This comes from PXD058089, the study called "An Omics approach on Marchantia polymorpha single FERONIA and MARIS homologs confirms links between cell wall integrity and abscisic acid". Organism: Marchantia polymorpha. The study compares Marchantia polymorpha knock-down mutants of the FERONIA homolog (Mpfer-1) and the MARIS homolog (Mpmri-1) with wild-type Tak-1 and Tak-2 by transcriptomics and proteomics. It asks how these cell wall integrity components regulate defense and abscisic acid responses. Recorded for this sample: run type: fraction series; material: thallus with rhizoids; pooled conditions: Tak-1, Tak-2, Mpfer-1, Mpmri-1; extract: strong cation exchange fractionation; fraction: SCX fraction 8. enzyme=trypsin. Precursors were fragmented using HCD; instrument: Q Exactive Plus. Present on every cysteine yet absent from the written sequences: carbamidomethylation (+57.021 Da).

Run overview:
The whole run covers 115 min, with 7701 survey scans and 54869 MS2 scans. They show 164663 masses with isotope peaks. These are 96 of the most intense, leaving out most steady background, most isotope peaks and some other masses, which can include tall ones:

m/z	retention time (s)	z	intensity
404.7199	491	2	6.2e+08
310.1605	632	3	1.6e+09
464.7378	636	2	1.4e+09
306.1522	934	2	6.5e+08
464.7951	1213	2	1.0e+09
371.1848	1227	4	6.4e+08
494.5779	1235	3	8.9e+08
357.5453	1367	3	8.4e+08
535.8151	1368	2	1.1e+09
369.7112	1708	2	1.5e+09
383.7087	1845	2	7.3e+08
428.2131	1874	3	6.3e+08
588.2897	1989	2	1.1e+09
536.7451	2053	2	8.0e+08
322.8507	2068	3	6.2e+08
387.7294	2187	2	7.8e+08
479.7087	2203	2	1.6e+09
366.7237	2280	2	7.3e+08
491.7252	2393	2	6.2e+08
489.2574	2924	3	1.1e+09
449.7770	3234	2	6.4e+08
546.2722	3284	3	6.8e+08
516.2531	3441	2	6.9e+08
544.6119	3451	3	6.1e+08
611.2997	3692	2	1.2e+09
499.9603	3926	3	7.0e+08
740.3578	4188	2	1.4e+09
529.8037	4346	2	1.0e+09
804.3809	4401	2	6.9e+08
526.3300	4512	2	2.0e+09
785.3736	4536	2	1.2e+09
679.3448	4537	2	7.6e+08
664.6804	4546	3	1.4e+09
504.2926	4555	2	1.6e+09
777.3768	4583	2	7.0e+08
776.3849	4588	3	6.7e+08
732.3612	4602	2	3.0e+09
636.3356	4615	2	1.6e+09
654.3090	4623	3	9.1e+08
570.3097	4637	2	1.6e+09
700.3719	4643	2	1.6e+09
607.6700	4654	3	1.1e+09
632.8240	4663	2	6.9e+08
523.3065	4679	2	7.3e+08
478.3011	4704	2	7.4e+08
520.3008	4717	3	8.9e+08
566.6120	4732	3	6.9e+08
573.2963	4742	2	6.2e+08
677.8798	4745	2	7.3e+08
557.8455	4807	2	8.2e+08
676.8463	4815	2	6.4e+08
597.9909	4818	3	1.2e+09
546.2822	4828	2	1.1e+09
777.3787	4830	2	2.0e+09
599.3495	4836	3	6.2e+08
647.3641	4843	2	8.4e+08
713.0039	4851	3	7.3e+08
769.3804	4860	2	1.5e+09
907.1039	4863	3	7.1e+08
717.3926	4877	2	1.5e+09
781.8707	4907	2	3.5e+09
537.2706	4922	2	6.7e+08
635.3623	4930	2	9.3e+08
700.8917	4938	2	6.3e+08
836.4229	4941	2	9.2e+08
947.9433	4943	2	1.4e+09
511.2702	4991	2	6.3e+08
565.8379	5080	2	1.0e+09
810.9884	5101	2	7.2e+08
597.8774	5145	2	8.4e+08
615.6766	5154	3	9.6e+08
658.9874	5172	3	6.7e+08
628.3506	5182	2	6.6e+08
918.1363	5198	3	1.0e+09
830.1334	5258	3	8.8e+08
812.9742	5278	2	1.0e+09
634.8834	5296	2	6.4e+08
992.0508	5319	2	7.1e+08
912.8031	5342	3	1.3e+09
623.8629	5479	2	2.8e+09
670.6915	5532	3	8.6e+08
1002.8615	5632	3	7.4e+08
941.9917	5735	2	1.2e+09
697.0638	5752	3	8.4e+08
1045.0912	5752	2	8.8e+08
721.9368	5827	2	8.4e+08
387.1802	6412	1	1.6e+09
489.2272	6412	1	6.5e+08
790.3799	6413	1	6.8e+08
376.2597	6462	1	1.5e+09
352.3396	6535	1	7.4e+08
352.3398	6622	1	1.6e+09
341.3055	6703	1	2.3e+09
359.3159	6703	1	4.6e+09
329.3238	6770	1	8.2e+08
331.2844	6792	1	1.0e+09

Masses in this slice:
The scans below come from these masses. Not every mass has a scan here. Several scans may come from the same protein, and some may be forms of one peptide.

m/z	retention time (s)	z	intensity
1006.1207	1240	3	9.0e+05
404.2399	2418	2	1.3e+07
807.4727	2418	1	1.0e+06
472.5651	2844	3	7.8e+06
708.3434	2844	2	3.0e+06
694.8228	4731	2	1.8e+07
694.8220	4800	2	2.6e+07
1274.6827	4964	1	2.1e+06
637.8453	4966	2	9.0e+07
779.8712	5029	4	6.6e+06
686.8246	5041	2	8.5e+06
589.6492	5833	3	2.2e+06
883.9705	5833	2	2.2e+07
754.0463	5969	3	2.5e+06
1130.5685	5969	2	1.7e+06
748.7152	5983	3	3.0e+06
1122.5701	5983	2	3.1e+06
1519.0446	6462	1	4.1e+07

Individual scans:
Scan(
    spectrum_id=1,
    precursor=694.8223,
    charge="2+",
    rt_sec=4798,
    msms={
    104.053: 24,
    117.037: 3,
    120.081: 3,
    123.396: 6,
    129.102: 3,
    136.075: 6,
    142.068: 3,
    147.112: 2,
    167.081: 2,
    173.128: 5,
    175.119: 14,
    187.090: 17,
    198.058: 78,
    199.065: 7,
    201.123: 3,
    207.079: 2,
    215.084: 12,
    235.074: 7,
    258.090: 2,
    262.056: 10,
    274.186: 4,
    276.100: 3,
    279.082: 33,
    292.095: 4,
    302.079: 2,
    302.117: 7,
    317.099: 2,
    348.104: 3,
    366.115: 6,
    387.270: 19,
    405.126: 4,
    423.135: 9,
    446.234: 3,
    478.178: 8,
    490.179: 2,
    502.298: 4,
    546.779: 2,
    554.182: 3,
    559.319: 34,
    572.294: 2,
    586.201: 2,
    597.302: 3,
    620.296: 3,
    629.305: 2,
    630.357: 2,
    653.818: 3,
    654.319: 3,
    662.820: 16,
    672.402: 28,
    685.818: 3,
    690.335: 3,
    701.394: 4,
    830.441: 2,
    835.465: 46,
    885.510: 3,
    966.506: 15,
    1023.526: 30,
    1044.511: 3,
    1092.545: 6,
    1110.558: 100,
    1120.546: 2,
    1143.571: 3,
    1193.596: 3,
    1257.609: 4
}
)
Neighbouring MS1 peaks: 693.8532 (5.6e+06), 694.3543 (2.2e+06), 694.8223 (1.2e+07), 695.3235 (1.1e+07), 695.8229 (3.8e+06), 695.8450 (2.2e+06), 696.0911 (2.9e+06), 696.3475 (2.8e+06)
Possible identities:
1) MM(ox)SGMYLGDLVR - 95%
Peak labels:
mz,ion
1110.558,y10
835.465,y7
559.319,y5
279.082,b2
1023.526,y9
672.402,y6
104.053,imm. M
387.270,y3
662.820,prec-CH4SO^2
966.506,y8
175.119,y1
215.084,b2-CH4SO
423.135,b4
302.117,b3-CH4SO
235.074,internal M(ox)S
1092.545,y10-H2O
136.075,imm. Y
366.115,b3
292.095,internal M(ox)SG
405.126,b4-H2O
274.186,y2
502.298,y4
1193.596,y11-CH4SO
620.296,y11-H2O^2
685.818,prec-H2O^2
276.100,internal SGM
348.104,b3-H2O
597.302,y11-CH4SO^2
490.179,b5-CH4SO
207.079,internal M(ox)S-CO
258.090,internal SGM-H2O
546.779,y10-H2O^2
629.305,y11^2

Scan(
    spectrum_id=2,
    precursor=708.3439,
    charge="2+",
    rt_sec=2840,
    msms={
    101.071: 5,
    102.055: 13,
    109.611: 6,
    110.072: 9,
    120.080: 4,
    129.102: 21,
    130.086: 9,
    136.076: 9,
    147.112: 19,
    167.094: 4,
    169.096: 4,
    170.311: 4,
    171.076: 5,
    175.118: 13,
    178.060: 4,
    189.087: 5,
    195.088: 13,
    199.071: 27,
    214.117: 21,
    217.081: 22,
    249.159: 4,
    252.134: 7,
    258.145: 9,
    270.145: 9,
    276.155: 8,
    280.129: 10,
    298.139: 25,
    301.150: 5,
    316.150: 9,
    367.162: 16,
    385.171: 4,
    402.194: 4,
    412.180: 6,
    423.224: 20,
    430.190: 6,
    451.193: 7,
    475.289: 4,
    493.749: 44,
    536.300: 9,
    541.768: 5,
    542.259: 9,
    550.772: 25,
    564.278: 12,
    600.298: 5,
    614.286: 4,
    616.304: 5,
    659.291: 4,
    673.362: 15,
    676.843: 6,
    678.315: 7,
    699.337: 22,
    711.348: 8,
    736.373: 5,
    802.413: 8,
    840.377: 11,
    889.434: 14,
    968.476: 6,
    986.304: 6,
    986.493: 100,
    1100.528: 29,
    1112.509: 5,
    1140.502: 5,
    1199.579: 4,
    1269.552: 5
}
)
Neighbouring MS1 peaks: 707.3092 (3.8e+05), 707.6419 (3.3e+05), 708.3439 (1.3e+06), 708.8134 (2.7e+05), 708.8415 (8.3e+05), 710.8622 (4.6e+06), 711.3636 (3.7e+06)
Possible identities:
1) ESVNPSEHIFEK - 99%
Peak labels:
mz,ion
986.493,y8
493.749,y8^2
1100.528,y9
199.071,b2-H2O
550.772,y9^2
298.139,b3-H2O
217.081,b2
699.337,prec-H2O^2
214.117,internal VN
129.102,y1-H2O
423.224,y3
147.112,y1
673.362,y5
889.434,y7
102.055,a1
564.278,internal PSEHI
316.150,b3
536.300,y4
258.145,y2-H2O
542.259,y9-NH3^2
130.086,y1-NH3
110.072,imm. H
711.348,internal PSEHIF
276.155,y2
802.413,y6
451.193,internal PSEH
968.476,y8-H2O
430.190,b4
412.180,b4-H2O
600.298,y10^2
189.087,a2
541.768,y9-H2O^2
1269.552,b11
301.150,internal SVN
614.286,b6
120.080,imm. F
402.194,a4

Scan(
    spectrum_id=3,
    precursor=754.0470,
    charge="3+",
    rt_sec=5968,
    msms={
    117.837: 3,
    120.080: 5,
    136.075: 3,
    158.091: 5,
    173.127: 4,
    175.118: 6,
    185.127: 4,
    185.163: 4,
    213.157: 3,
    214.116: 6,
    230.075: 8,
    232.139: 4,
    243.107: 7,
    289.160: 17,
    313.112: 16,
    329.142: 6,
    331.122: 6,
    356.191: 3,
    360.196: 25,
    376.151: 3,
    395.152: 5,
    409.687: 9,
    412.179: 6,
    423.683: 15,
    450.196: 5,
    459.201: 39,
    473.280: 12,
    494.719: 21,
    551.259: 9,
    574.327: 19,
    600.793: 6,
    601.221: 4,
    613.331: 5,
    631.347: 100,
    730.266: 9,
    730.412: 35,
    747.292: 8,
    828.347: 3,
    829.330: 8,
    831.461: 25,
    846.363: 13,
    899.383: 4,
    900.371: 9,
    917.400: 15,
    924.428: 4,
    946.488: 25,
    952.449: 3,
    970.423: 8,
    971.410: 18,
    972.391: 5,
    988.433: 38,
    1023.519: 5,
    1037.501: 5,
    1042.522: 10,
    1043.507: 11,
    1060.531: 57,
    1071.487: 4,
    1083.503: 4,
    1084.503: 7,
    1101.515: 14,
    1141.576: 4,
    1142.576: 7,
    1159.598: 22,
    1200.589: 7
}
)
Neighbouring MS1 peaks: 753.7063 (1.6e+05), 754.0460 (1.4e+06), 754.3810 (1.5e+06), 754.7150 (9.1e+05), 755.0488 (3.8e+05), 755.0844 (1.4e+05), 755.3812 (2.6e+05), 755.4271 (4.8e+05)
Possible identities:
1) QNLDM(ox)EVAALVNDTVGTLAGGR - 99%
Peak labels:
mz,ion
631.347,y7
1060.531,y11
988.433,b9
730.412,y8
360.196,y4
946.488,y10
831.461,y9
1159.598,y12
574.327,y6
971.410,b9-NH3
289.160,y3
313.112,internal NDT-H2O
917.400,b8
1101.515,b10
846.363,b7
473.280,y5
1043.507,y11-NH3
1042.522,y11-H2O
730.266,b6-NH3
900.371,b8-NH3
829.330,b7-NH3
230.075,internal ND
747.292,b6
970.423,b9-H2O
243.107,b2
1142.576,y12-NH3
1200.589,b11
214.116,internal VN
329.142,internal VND
331.122,internal NDT
175.118,y1
158.091,y1-NH3
613.331,y7-H2O
899.383,b8-H2O
232.139,y2
1083.503,b10-H2O
185.163,internal LV-CO
601.221,b5-NH3
185.127,internal AL
356.191,b3
213.157,internal LV
828.347,b7-H2O
376.151,internal LDM(ox)

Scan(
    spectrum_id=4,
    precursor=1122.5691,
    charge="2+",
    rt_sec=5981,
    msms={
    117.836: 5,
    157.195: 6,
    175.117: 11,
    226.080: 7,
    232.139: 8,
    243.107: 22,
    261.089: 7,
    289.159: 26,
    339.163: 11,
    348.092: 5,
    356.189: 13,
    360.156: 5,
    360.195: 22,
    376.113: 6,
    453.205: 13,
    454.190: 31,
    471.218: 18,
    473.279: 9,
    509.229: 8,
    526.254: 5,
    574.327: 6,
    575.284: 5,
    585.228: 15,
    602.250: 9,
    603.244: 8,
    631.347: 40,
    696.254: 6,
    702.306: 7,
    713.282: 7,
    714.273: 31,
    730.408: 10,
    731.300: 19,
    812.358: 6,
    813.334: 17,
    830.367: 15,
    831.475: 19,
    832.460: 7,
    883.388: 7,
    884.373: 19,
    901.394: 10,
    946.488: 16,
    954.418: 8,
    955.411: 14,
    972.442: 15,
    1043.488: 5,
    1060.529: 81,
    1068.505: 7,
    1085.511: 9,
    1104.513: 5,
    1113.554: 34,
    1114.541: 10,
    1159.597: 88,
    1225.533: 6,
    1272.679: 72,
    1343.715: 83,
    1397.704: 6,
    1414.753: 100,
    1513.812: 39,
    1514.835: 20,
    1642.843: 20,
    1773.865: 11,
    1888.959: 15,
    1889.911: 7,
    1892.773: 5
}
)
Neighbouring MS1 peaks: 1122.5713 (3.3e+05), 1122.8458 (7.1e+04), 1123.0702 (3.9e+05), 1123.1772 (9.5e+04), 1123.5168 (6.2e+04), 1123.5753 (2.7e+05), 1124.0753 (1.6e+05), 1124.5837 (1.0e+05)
Relative to scan 3, this peptide measures about 16.00 Da lighter. Shared peaks include that scan's y4, y5, y6, y7, y8, y10, y11 and y12. Moved by the same mass: that scan's b6 to 731.300, b7 to 830.367, b8 to 901.394, b9 to 972.442, b10 to 1085.511.
Possible identities:
1) QNLDMEVAALVNDTVGTLAGGR - 99%
Peak labels:
mz,ion
1414.753,y15
1159.597,y12
1343.715,y14
1060.529,y11
1272.679,y13
631.347,y7
1513.812,y16
1113.554,prec-H2O^2
714.273,b6-NH3
454.190,b4-NH3
289.159,y3
243.107,b2
360.195,y4
1642.843,y17
731.300,b6
884.373,b8-NH3
471.218,b4
813.334,b7-NH3
946.488,y10
585.228,b5-NH3
830.367,b7
972.442,b9
955.411,b9-NH3
356.189,b3
453.205,b4-H2O
339.163,b3-NH3
175.117,y1
901.394,b8
730.408,y8
602.250,b5
473.279,y5
1085.511,b10
232.139,y2
954.418,b9-H2O
1068.505,b10-NH3
226.080,b2-NH3
713.282,b6-H2O
261.089,internal ME
883.388,b8-H2O
812.358,b7-H2O
376.113,internal DME
574.327,y6
360.156,internal LDM

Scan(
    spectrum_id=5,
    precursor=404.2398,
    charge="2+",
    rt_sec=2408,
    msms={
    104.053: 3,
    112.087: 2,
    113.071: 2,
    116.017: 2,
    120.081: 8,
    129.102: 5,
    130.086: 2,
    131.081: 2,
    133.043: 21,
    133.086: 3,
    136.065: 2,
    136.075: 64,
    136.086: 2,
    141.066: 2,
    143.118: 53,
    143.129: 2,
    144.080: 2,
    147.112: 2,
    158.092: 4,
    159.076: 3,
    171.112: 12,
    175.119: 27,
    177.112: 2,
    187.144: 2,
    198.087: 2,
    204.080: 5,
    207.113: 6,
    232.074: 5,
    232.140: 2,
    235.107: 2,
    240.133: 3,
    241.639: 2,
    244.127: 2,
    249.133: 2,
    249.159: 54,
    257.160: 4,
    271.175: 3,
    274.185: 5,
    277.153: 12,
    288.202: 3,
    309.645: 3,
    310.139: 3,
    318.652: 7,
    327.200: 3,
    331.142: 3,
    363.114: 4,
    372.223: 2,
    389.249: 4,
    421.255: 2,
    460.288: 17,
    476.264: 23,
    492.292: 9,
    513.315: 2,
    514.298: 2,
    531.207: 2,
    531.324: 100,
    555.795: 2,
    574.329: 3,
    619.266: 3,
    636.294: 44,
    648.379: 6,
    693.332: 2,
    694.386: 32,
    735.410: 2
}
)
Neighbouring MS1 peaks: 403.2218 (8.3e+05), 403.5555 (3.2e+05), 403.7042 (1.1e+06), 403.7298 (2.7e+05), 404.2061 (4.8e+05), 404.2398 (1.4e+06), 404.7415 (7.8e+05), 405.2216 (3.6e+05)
Possible identities:
1) LYAATLR - 99%
Peak labels:
mz,ion
531.324,y5
136.075,imm. Y
249.159,a2
694.386,y6
175.119,y1
460.288,y4
277.153,b2
207.113,internal YA-CO
389.249,y3
158.092,y1-NH3
257.160,y5-H2O^2
288.202,y2
271.175,y2-NH3
513.315,y5-H2O
244.127,internal AAT
235.107,internal YA
514.298,y5-NH3
372.223,y3-NH3
112.087,imm. R-NH3

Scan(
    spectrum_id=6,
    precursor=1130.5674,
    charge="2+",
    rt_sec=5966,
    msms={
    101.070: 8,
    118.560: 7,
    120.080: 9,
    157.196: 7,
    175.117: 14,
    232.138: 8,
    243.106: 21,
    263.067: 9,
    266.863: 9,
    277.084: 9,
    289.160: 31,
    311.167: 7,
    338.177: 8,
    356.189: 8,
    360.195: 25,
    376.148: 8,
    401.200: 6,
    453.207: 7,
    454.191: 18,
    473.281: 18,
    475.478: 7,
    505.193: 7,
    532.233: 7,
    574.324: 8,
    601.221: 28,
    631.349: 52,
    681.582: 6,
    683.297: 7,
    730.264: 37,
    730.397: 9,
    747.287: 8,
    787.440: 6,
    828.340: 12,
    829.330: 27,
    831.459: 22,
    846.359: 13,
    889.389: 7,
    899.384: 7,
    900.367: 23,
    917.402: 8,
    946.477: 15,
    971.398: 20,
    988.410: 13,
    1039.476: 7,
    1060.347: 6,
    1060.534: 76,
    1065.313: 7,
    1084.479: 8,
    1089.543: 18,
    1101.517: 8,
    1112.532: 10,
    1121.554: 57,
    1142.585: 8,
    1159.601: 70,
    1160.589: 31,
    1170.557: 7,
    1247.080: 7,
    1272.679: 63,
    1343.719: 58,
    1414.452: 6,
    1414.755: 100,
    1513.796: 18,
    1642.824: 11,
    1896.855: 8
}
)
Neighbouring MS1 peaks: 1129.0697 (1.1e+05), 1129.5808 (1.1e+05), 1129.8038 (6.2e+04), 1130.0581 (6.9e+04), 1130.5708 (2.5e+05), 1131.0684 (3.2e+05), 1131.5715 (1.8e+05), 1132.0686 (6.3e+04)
The same neutral mass as scan 3, in a different charge state and at about the same time. Shared peaks include that scan's y4, y5, y6, y7, y9, y10, y11 and y12.
Possible identities:
1) QNLDM(ox)EVAALVNDTVGTLAGGR - 99%
Peak labels:
mz,ion
1414.755,y15
1060.534,y11
1159.601,y12
1272.679,y13
1343.719,y14
1121.554,prec-H2O^2
631.349,y7
730.264,b6-NH3
289.160,y3
601.221,b5-NH3
829.330,b7-NH3
360.195,y4
900.367,b8-NH3
831.459,y9
243.106,b2
971.398,b9-NH3
454.191,b4-NH3
473.281,y5
946.477,y10
175.117,y1
846.359,b7
828.340,b7-H2O
277.084,internal M(ox)E
263.067,internal DM(ox)
747.287,b6
376.148,internal LDM(ox)
101.070,a1
356.189,b3
574.324,y6
917.402,b8
1084.479,b10-NH3
1101.517,b10
338.177,b3-H2O
232.138,y2
1142.585,y12-NH3
899.384,b8-H2O
683.297,b6-CH4SO
453.207,b4-H2O
505.193,internal LDM(ox)E

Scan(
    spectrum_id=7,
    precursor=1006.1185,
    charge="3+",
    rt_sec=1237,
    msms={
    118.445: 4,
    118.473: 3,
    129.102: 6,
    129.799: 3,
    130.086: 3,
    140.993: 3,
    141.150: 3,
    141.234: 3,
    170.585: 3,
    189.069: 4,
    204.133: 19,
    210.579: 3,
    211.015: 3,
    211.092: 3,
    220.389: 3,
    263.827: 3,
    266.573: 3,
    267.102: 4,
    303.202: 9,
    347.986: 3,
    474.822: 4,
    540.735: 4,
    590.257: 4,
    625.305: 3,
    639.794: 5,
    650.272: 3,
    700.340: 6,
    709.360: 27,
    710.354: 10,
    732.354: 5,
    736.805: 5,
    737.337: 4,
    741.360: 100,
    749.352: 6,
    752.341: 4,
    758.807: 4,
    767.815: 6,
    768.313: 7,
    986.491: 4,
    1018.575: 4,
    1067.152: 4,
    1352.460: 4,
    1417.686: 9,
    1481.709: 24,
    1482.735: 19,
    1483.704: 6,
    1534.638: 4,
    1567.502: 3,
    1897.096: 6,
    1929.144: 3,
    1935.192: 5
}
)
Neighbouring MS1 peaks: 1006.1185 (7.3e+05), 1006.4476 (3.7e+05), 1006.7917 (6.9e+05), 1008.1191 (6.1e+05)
Possible identities: unidentified

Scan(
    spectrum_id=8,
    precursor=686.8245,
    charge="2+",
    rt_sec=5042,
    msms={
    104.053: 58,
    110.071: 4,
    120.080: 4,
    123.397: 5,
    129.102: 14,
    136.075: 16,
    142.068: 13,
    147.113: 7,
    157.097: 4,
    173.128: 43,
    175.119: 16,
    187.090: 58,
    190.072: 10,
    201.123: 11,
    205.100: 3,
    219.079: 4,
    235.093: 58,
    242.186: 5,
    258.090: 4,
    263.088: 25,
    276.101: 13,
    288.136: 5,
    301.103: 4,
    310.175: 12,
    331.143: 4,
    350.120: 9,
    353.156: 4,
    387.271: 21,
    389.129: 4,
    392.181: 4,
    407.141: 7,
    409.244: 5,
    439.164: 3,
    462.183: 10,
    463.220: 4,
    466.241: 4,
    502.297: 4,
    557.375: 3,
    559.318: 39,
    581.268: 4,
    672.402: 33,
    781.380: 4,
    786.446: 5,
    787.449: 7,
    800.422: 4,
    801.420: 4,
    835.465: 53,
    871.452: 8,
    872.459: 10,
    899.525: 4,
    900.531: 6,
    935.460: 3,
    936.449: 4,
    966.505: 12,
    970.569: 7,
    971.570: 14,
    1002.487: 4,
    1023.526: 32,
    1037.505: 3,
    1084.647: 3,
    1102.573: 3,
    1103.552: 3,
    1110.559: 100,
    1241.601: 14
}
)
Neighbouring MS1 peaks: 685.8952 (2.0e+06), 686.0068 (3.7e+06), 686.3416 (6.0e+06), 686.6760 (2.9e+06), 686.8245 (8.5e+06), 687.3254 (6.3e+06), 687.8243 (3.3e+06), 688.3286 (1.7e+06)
Relative to scan 1, the neutral mass is about 16.00 Da lighter. Recurring here: that scan's y3, y4, y5, y6, y7, y8, y9 and y10. Moved by the same mass: that scan's b2 to 263.088, b3 to 350.120, b4 to 407.141.
Possible identities:
1) MMSGMYLGDLVR - 99%
Peak labels:
mz,ion
1110.559,y10
104.053,imm. M
235.093,a2
835.465,y7
559.318,y5
672.402,y6
1023.526,y9
263.088,b2
387.271,y3
136.075,imm. Y
175.119,y1
1241.601,y11
276.101,internal MSG
966.505,y8
350.120,b3
407.141,b4
219.079,internal MS
502.297,y4
389.129,b4-H2O
258.090,internal MSG-H2O
439.164,internal SGMY
Another precursor seems to contribute: SLSAGHLDATTMADYLVYK (3+, m/z 686.01): y1 147.113, b2 201.123, y2 310.175, y3 409.244, b8 781.380, y6 800.422, y7 871.452

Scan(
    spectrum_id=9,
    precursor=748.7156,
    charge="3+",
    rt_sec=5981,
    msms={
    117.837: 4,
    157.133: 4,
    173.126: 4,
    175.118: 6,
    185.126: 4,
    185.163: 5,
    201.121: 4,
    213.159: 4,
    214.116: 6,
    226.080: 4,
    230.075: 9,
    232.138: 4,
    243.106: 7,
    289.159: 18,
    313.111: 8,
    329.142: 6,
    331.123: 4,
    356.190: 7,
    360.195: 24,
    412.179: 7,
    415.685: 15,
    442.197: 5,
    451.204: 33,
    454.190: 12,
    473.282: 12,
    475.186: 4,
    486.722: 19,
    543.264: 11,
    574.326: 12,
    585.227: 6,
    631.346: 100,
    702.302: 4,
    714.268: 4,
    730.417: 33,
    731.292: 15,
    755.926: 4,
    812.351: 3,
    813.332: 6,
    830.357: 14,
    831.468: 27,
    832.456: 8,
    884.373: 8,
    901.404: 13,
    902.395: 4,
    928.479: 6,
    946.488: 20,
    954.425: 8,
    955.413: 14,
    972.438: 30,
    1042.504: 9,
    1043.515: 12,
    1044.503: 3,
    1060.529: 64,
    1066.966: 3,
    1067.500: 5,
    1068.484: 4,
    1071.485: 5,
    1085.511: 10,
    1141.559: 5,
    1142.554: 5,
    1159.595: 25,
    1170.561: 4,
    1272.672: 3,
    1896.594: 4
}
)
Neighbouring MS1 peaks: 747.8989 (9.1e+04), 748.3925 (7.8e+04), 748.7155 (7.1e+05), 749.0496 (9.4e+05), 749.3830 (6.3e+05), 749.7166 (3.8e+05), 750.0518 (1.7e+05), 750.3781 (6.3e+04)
The same neutral mass as scan 4, in a different charge state and at about the same time. Recurring here: scan 4's y5, y6, y7, y8, y10, y11, y12 and y13.
Possible identities:
1) QNLDMEVAALVNDTVGTLAGGR - 99%
Peak labels:
mz,ion
631.346,y7
1060.529,y11
730.417,y8
972.438,b9
831.468,y9
1159.595,y12
360.195,y4
946.488,y10
289.159,y3
731.292,b6
830.357,b7
955.413,b9-NH3
901.404,b8
473.282,y5
454.190,b4-NH3
574.326,y6
1085.511,b10
230.075,internal ND
884.373,b8-NH3
313.111,internal NDT-H2O
954.425,b9-H2O
243.106,b2
356.190,b3
585.227,b5-NH3
813.332,b7-NH3
175.118,y1
214.116,internal VN
928.479,y10-H2O
329.142,internal VND
185.163,internal LV-CO
1067.500,b10-H2O
331.123,internal NDT
714.268,b6-NH3
1068.484,b10-NH3
157.133,internal AL-CO
185.126,internal AL
201.121,internal TV
226.080,b2-NH3
232.138,y2
213.159,internal LV
173.126,internal TV-CO
1272.672,y13
812.351,b7-H2O

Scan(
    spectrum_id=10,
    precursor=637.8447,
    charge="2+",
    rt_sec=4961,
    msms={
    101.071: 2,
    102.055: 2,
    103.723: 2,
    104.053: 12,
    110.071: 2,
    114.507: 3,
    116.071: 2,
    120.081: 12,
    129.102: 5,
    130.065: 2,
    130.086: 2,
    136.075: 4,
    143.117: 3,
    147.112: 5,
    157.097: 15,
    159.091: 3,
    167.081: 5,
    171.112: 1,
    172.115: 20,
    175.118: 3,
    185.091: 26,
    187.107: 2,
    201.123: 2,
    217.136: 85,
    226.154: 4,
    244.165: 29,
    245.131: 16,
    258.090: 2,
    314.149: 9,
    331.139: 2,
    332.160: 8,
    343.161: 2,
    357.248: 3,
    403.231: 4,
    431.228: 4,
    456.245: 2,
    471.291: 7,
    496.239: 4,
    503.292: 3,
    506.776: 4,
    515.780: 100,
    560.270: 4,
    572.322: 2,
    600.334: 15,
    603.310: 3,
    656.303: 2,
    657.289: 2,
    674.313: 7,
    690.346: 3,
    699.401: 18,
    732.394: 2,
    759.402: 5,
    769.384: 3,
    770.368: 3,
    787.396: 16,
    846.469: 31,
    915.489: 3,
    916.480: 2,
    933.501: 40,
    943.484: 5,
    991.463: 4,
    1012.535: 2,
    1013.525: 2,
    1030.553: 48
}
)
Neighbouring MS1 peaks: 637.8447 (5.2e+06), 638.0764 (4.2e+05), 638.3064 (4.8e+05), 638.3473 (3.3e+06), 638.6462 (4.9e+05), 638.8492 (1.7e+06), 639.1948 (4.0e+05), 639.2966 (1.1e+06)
Possible identities:
1) MLPSFVENLPK - 99%
Peak labels:
mz,ion
515.780,y9^2
217.136,a2
1030.553,y9
933.501,y8
846.469,y7
244.165,y2
185.091,internal PS
699.401,y6
245.131,b2
157.097,internal PS-CO
600.334,y5
104.053,imm. M
120.081,imm. F
314.149,internal PSF-H2O
332.160,internal PSF
674.313,internal PSFVEN
471.291,y4
129.102,y1-H2O
147.112,y1
167.081,internal PS-H2O
431.228,internal PSFV
226.154,y2-H2O
506.776,y9-H2O^2
560.270,internal PSFVE
357.248,y3
915.489,y8-H2O
572.322,y10^2
343.161,internal VEN
456.245,internal VENL
130.086,y1-NH3
1012.535,y9-H2O
916.480,y8-NH3
102.055,imm. E

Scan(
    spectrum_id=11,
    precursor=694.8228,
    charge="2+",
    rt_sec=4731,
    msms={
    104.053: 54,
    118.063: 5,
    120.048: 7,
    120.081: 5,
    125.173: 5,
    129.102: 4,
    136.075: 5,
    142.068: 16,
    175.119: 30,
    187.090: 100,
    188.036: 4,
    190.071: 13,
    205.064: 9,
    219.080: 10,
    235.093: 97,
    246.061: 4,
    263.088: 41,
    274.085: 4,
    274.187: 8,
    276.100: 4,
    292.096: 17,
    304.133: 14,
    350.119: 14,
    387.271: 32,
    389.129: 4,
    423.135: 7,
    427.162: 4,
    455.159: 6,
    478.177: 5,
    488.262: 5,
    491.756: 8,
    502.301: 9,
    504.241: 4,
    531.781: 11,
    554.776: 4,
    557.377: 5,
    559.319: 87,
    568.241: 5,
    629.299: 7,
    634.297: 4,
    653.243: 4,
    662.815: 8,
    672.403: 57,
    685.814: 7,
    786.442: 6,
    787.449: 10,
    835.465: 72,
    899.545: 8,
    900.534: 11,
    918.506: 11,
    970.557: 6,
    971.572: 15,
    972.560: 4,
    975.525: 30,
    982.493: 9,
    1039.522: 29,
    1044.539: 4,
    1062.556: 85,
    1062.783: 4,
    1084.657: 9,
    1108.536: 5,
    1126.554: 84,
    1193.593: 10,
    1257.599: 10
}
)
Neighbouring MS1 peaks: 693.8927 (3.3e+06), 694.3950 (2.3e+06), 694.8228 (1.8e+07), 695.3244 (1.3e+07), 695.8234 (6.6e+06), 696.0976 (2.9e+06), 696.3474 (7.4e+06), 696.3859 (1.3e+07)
Same precursor as scan 1. A modification may sit on another residue here, which would move the fragments between the two sites. Recurring here: scan 1's y1, y2, y3, y4, y5, y6, y7 and y11^2.
Possible identities:
1) MMSGM(ox)YLGDLVR - 99%
Peak labels:
mz,ion
235.093,a2
559.319,y5
1062.556,y10-CH4SO
1126.554,y10
835.465,y7
672.403,y6
104.053,imm. M
263.088,b2
387.271,y3
975.525,y9-CH4SO
175.119,y1
1039.522,y9
292.096,internal SGM(ox)
350.119,b3
918.506,y8-CH4SO
1193.593,y11-CH4SO
1257.599,y11
219.080,internal MS
982.493,y8
502.301,y4
205.064,internal GM(ox)
274.187,y2
491.756,y8^2
685.814,prec-H2O^2
629.299,y11^2
423.135,internal MSGM(ox)
455.159,internal SGM(ox)Y
1108.536,y10-H2O
136.075,imm. Y
653.243,b6-CH4SO
276.100,internal MSG
274.085,internal SGM(ox)-H2O
389.129,b4-H2O
554.776,y10-H2O^2

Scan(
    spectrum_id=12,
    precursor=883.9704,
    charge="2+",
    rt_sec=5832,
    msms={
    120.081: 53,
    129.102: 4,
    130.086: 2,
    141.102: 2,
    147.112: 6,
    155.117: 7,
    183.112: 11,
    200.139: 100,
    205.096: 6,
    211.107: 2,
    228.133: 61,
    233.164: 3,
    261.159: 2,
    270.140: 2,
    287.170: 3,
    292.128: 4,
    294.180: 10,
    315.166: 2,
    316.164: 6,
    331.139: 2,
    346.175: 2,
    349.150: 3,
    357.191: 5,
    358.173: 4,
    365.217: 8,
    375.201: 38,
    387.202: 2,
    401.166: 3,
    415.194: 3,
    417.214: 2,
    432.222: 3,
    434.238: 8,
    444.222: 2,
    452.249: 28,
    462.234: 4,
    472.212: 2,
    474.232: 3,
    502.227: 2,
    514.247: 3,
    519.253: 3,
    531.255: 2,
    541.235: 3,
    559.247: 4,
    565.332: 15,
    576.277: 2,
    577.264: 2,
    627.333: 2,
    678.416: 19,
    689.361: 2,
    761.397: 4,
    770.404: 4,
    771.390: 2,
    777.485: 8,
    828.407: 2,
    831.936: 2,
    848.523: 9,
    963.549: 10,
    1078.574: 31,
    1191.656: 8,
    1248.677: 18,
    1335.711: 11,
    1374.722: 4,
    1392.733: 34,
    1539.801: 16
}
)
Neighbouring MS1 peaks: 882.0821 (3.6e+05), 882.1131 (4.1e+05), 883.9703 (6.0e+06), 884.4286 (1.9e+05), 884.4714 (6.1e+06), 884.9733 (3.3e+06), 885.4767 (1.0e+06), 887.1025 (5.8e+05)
Possible identities:
1) NLFGSGIDDAVLLSAFK - 99%
Peak labels:
mz,ion
200.139,a2
228.133,b2
120.081,imm. F
375.201,b3
1392.733,y14
1078.574,y10
452.249,y4
678.416,y6
1248.677,y12
1539.801,y15
565.332,y5
1335.711,y13
294.180,y2
963.549,y9
848.523,y8
777.485,y7
434.238,y4-H2O
1191.656,y11
365.217,y3
147.112,y1
205.096,internal FG
357.191,b3-H2O
770.404,y15^2
292.128,internal FGS
358.173,b3-NH3
761.397,y15-H2O^2
129.102,y1-H2O
559.247,b6-NH3
1374.722,y14-H2O
233.164,internal LF-CO
349.150,internal FGSG
401.166,internal GIDD
415.194,b4-NH3
432.222,b4
519.253,b5
130.086,y1-NH3
261.159,internal LF
315.166,internal GSGI
576.277,b6
502.227,b5-NH3
211.107,b2-NH3
689.361,b7

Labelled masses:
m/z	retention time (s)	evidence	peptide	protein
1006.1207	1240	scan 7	unassigned	-
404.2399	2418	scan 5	LYAATLR	Germin-like protein (A0A176WL26)
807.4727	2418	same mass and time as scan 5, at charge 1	LYAATLR	Germin-like protein (A0A176WL26)
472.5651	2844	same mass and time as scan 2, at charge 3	ESVNPSEHIFEK	hexokinase (A0A176VHS6)
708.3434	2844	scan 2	ESVNPSEHIFEK	hexokinase (A0A176VHS6)
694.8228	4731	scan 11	MMSGM(ox)YLGDLVR	hexokinase (A0A176VHS6)
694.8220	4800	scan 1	MM(ox)SGMYLGDLVR	hexokinase (A0A176VHS6)
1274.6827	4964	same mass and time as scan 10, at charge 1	MLPSFVENLPK	hexokinase (A0A176VHS6)
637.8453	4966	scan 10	MLPSFVENLPK	hexokinase (A0A176VHS6)
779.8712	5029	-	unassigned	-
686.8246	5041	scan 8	MMSGMYLGDLVR	hexokinase (A0A176VHS6)
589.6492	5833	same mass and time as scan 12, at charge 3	NLFGSGIDDAVLLSAFK	Germin-like protein (A0A176WL26)
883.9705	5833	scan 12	NLFGSGIDDAVLLSAFK	Germin-like protein (A0A176WL26)
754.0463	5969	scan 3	QNLDM(ox)EVAALVNDTVGTLAGGR	hexokinase (A0A176VHS6)
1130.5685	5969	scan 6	QNLDM(ox)EVAALVNDTVGTLAGGR	hexokinase (A0A176VHS6)
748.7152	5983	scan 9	QNLDMEVAALVNDTVGTLAGGR	hexokinase (A0A176VHS6)
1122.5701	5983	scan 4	QNLDMEVAALVNDTVGTLAGGR	hexokinase (A0A176VHS6)
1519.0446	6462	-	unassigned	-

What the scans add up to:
- Scans 1, 2, 3, 4, 6, 8, 9, 10 and 11: 4 peptides of hexokinase (AXG93_4134s1080, A0A176VHS6). These scans cover residues 128-138, 265-286 and 352-375 of its 776 residues.
- Scans 5 and 12: 2 peptides of Germin-like protein (AXG93_2884s1120, A0A176WL26). These scans cover residues 201-207 and 250-266 of its 283 residues.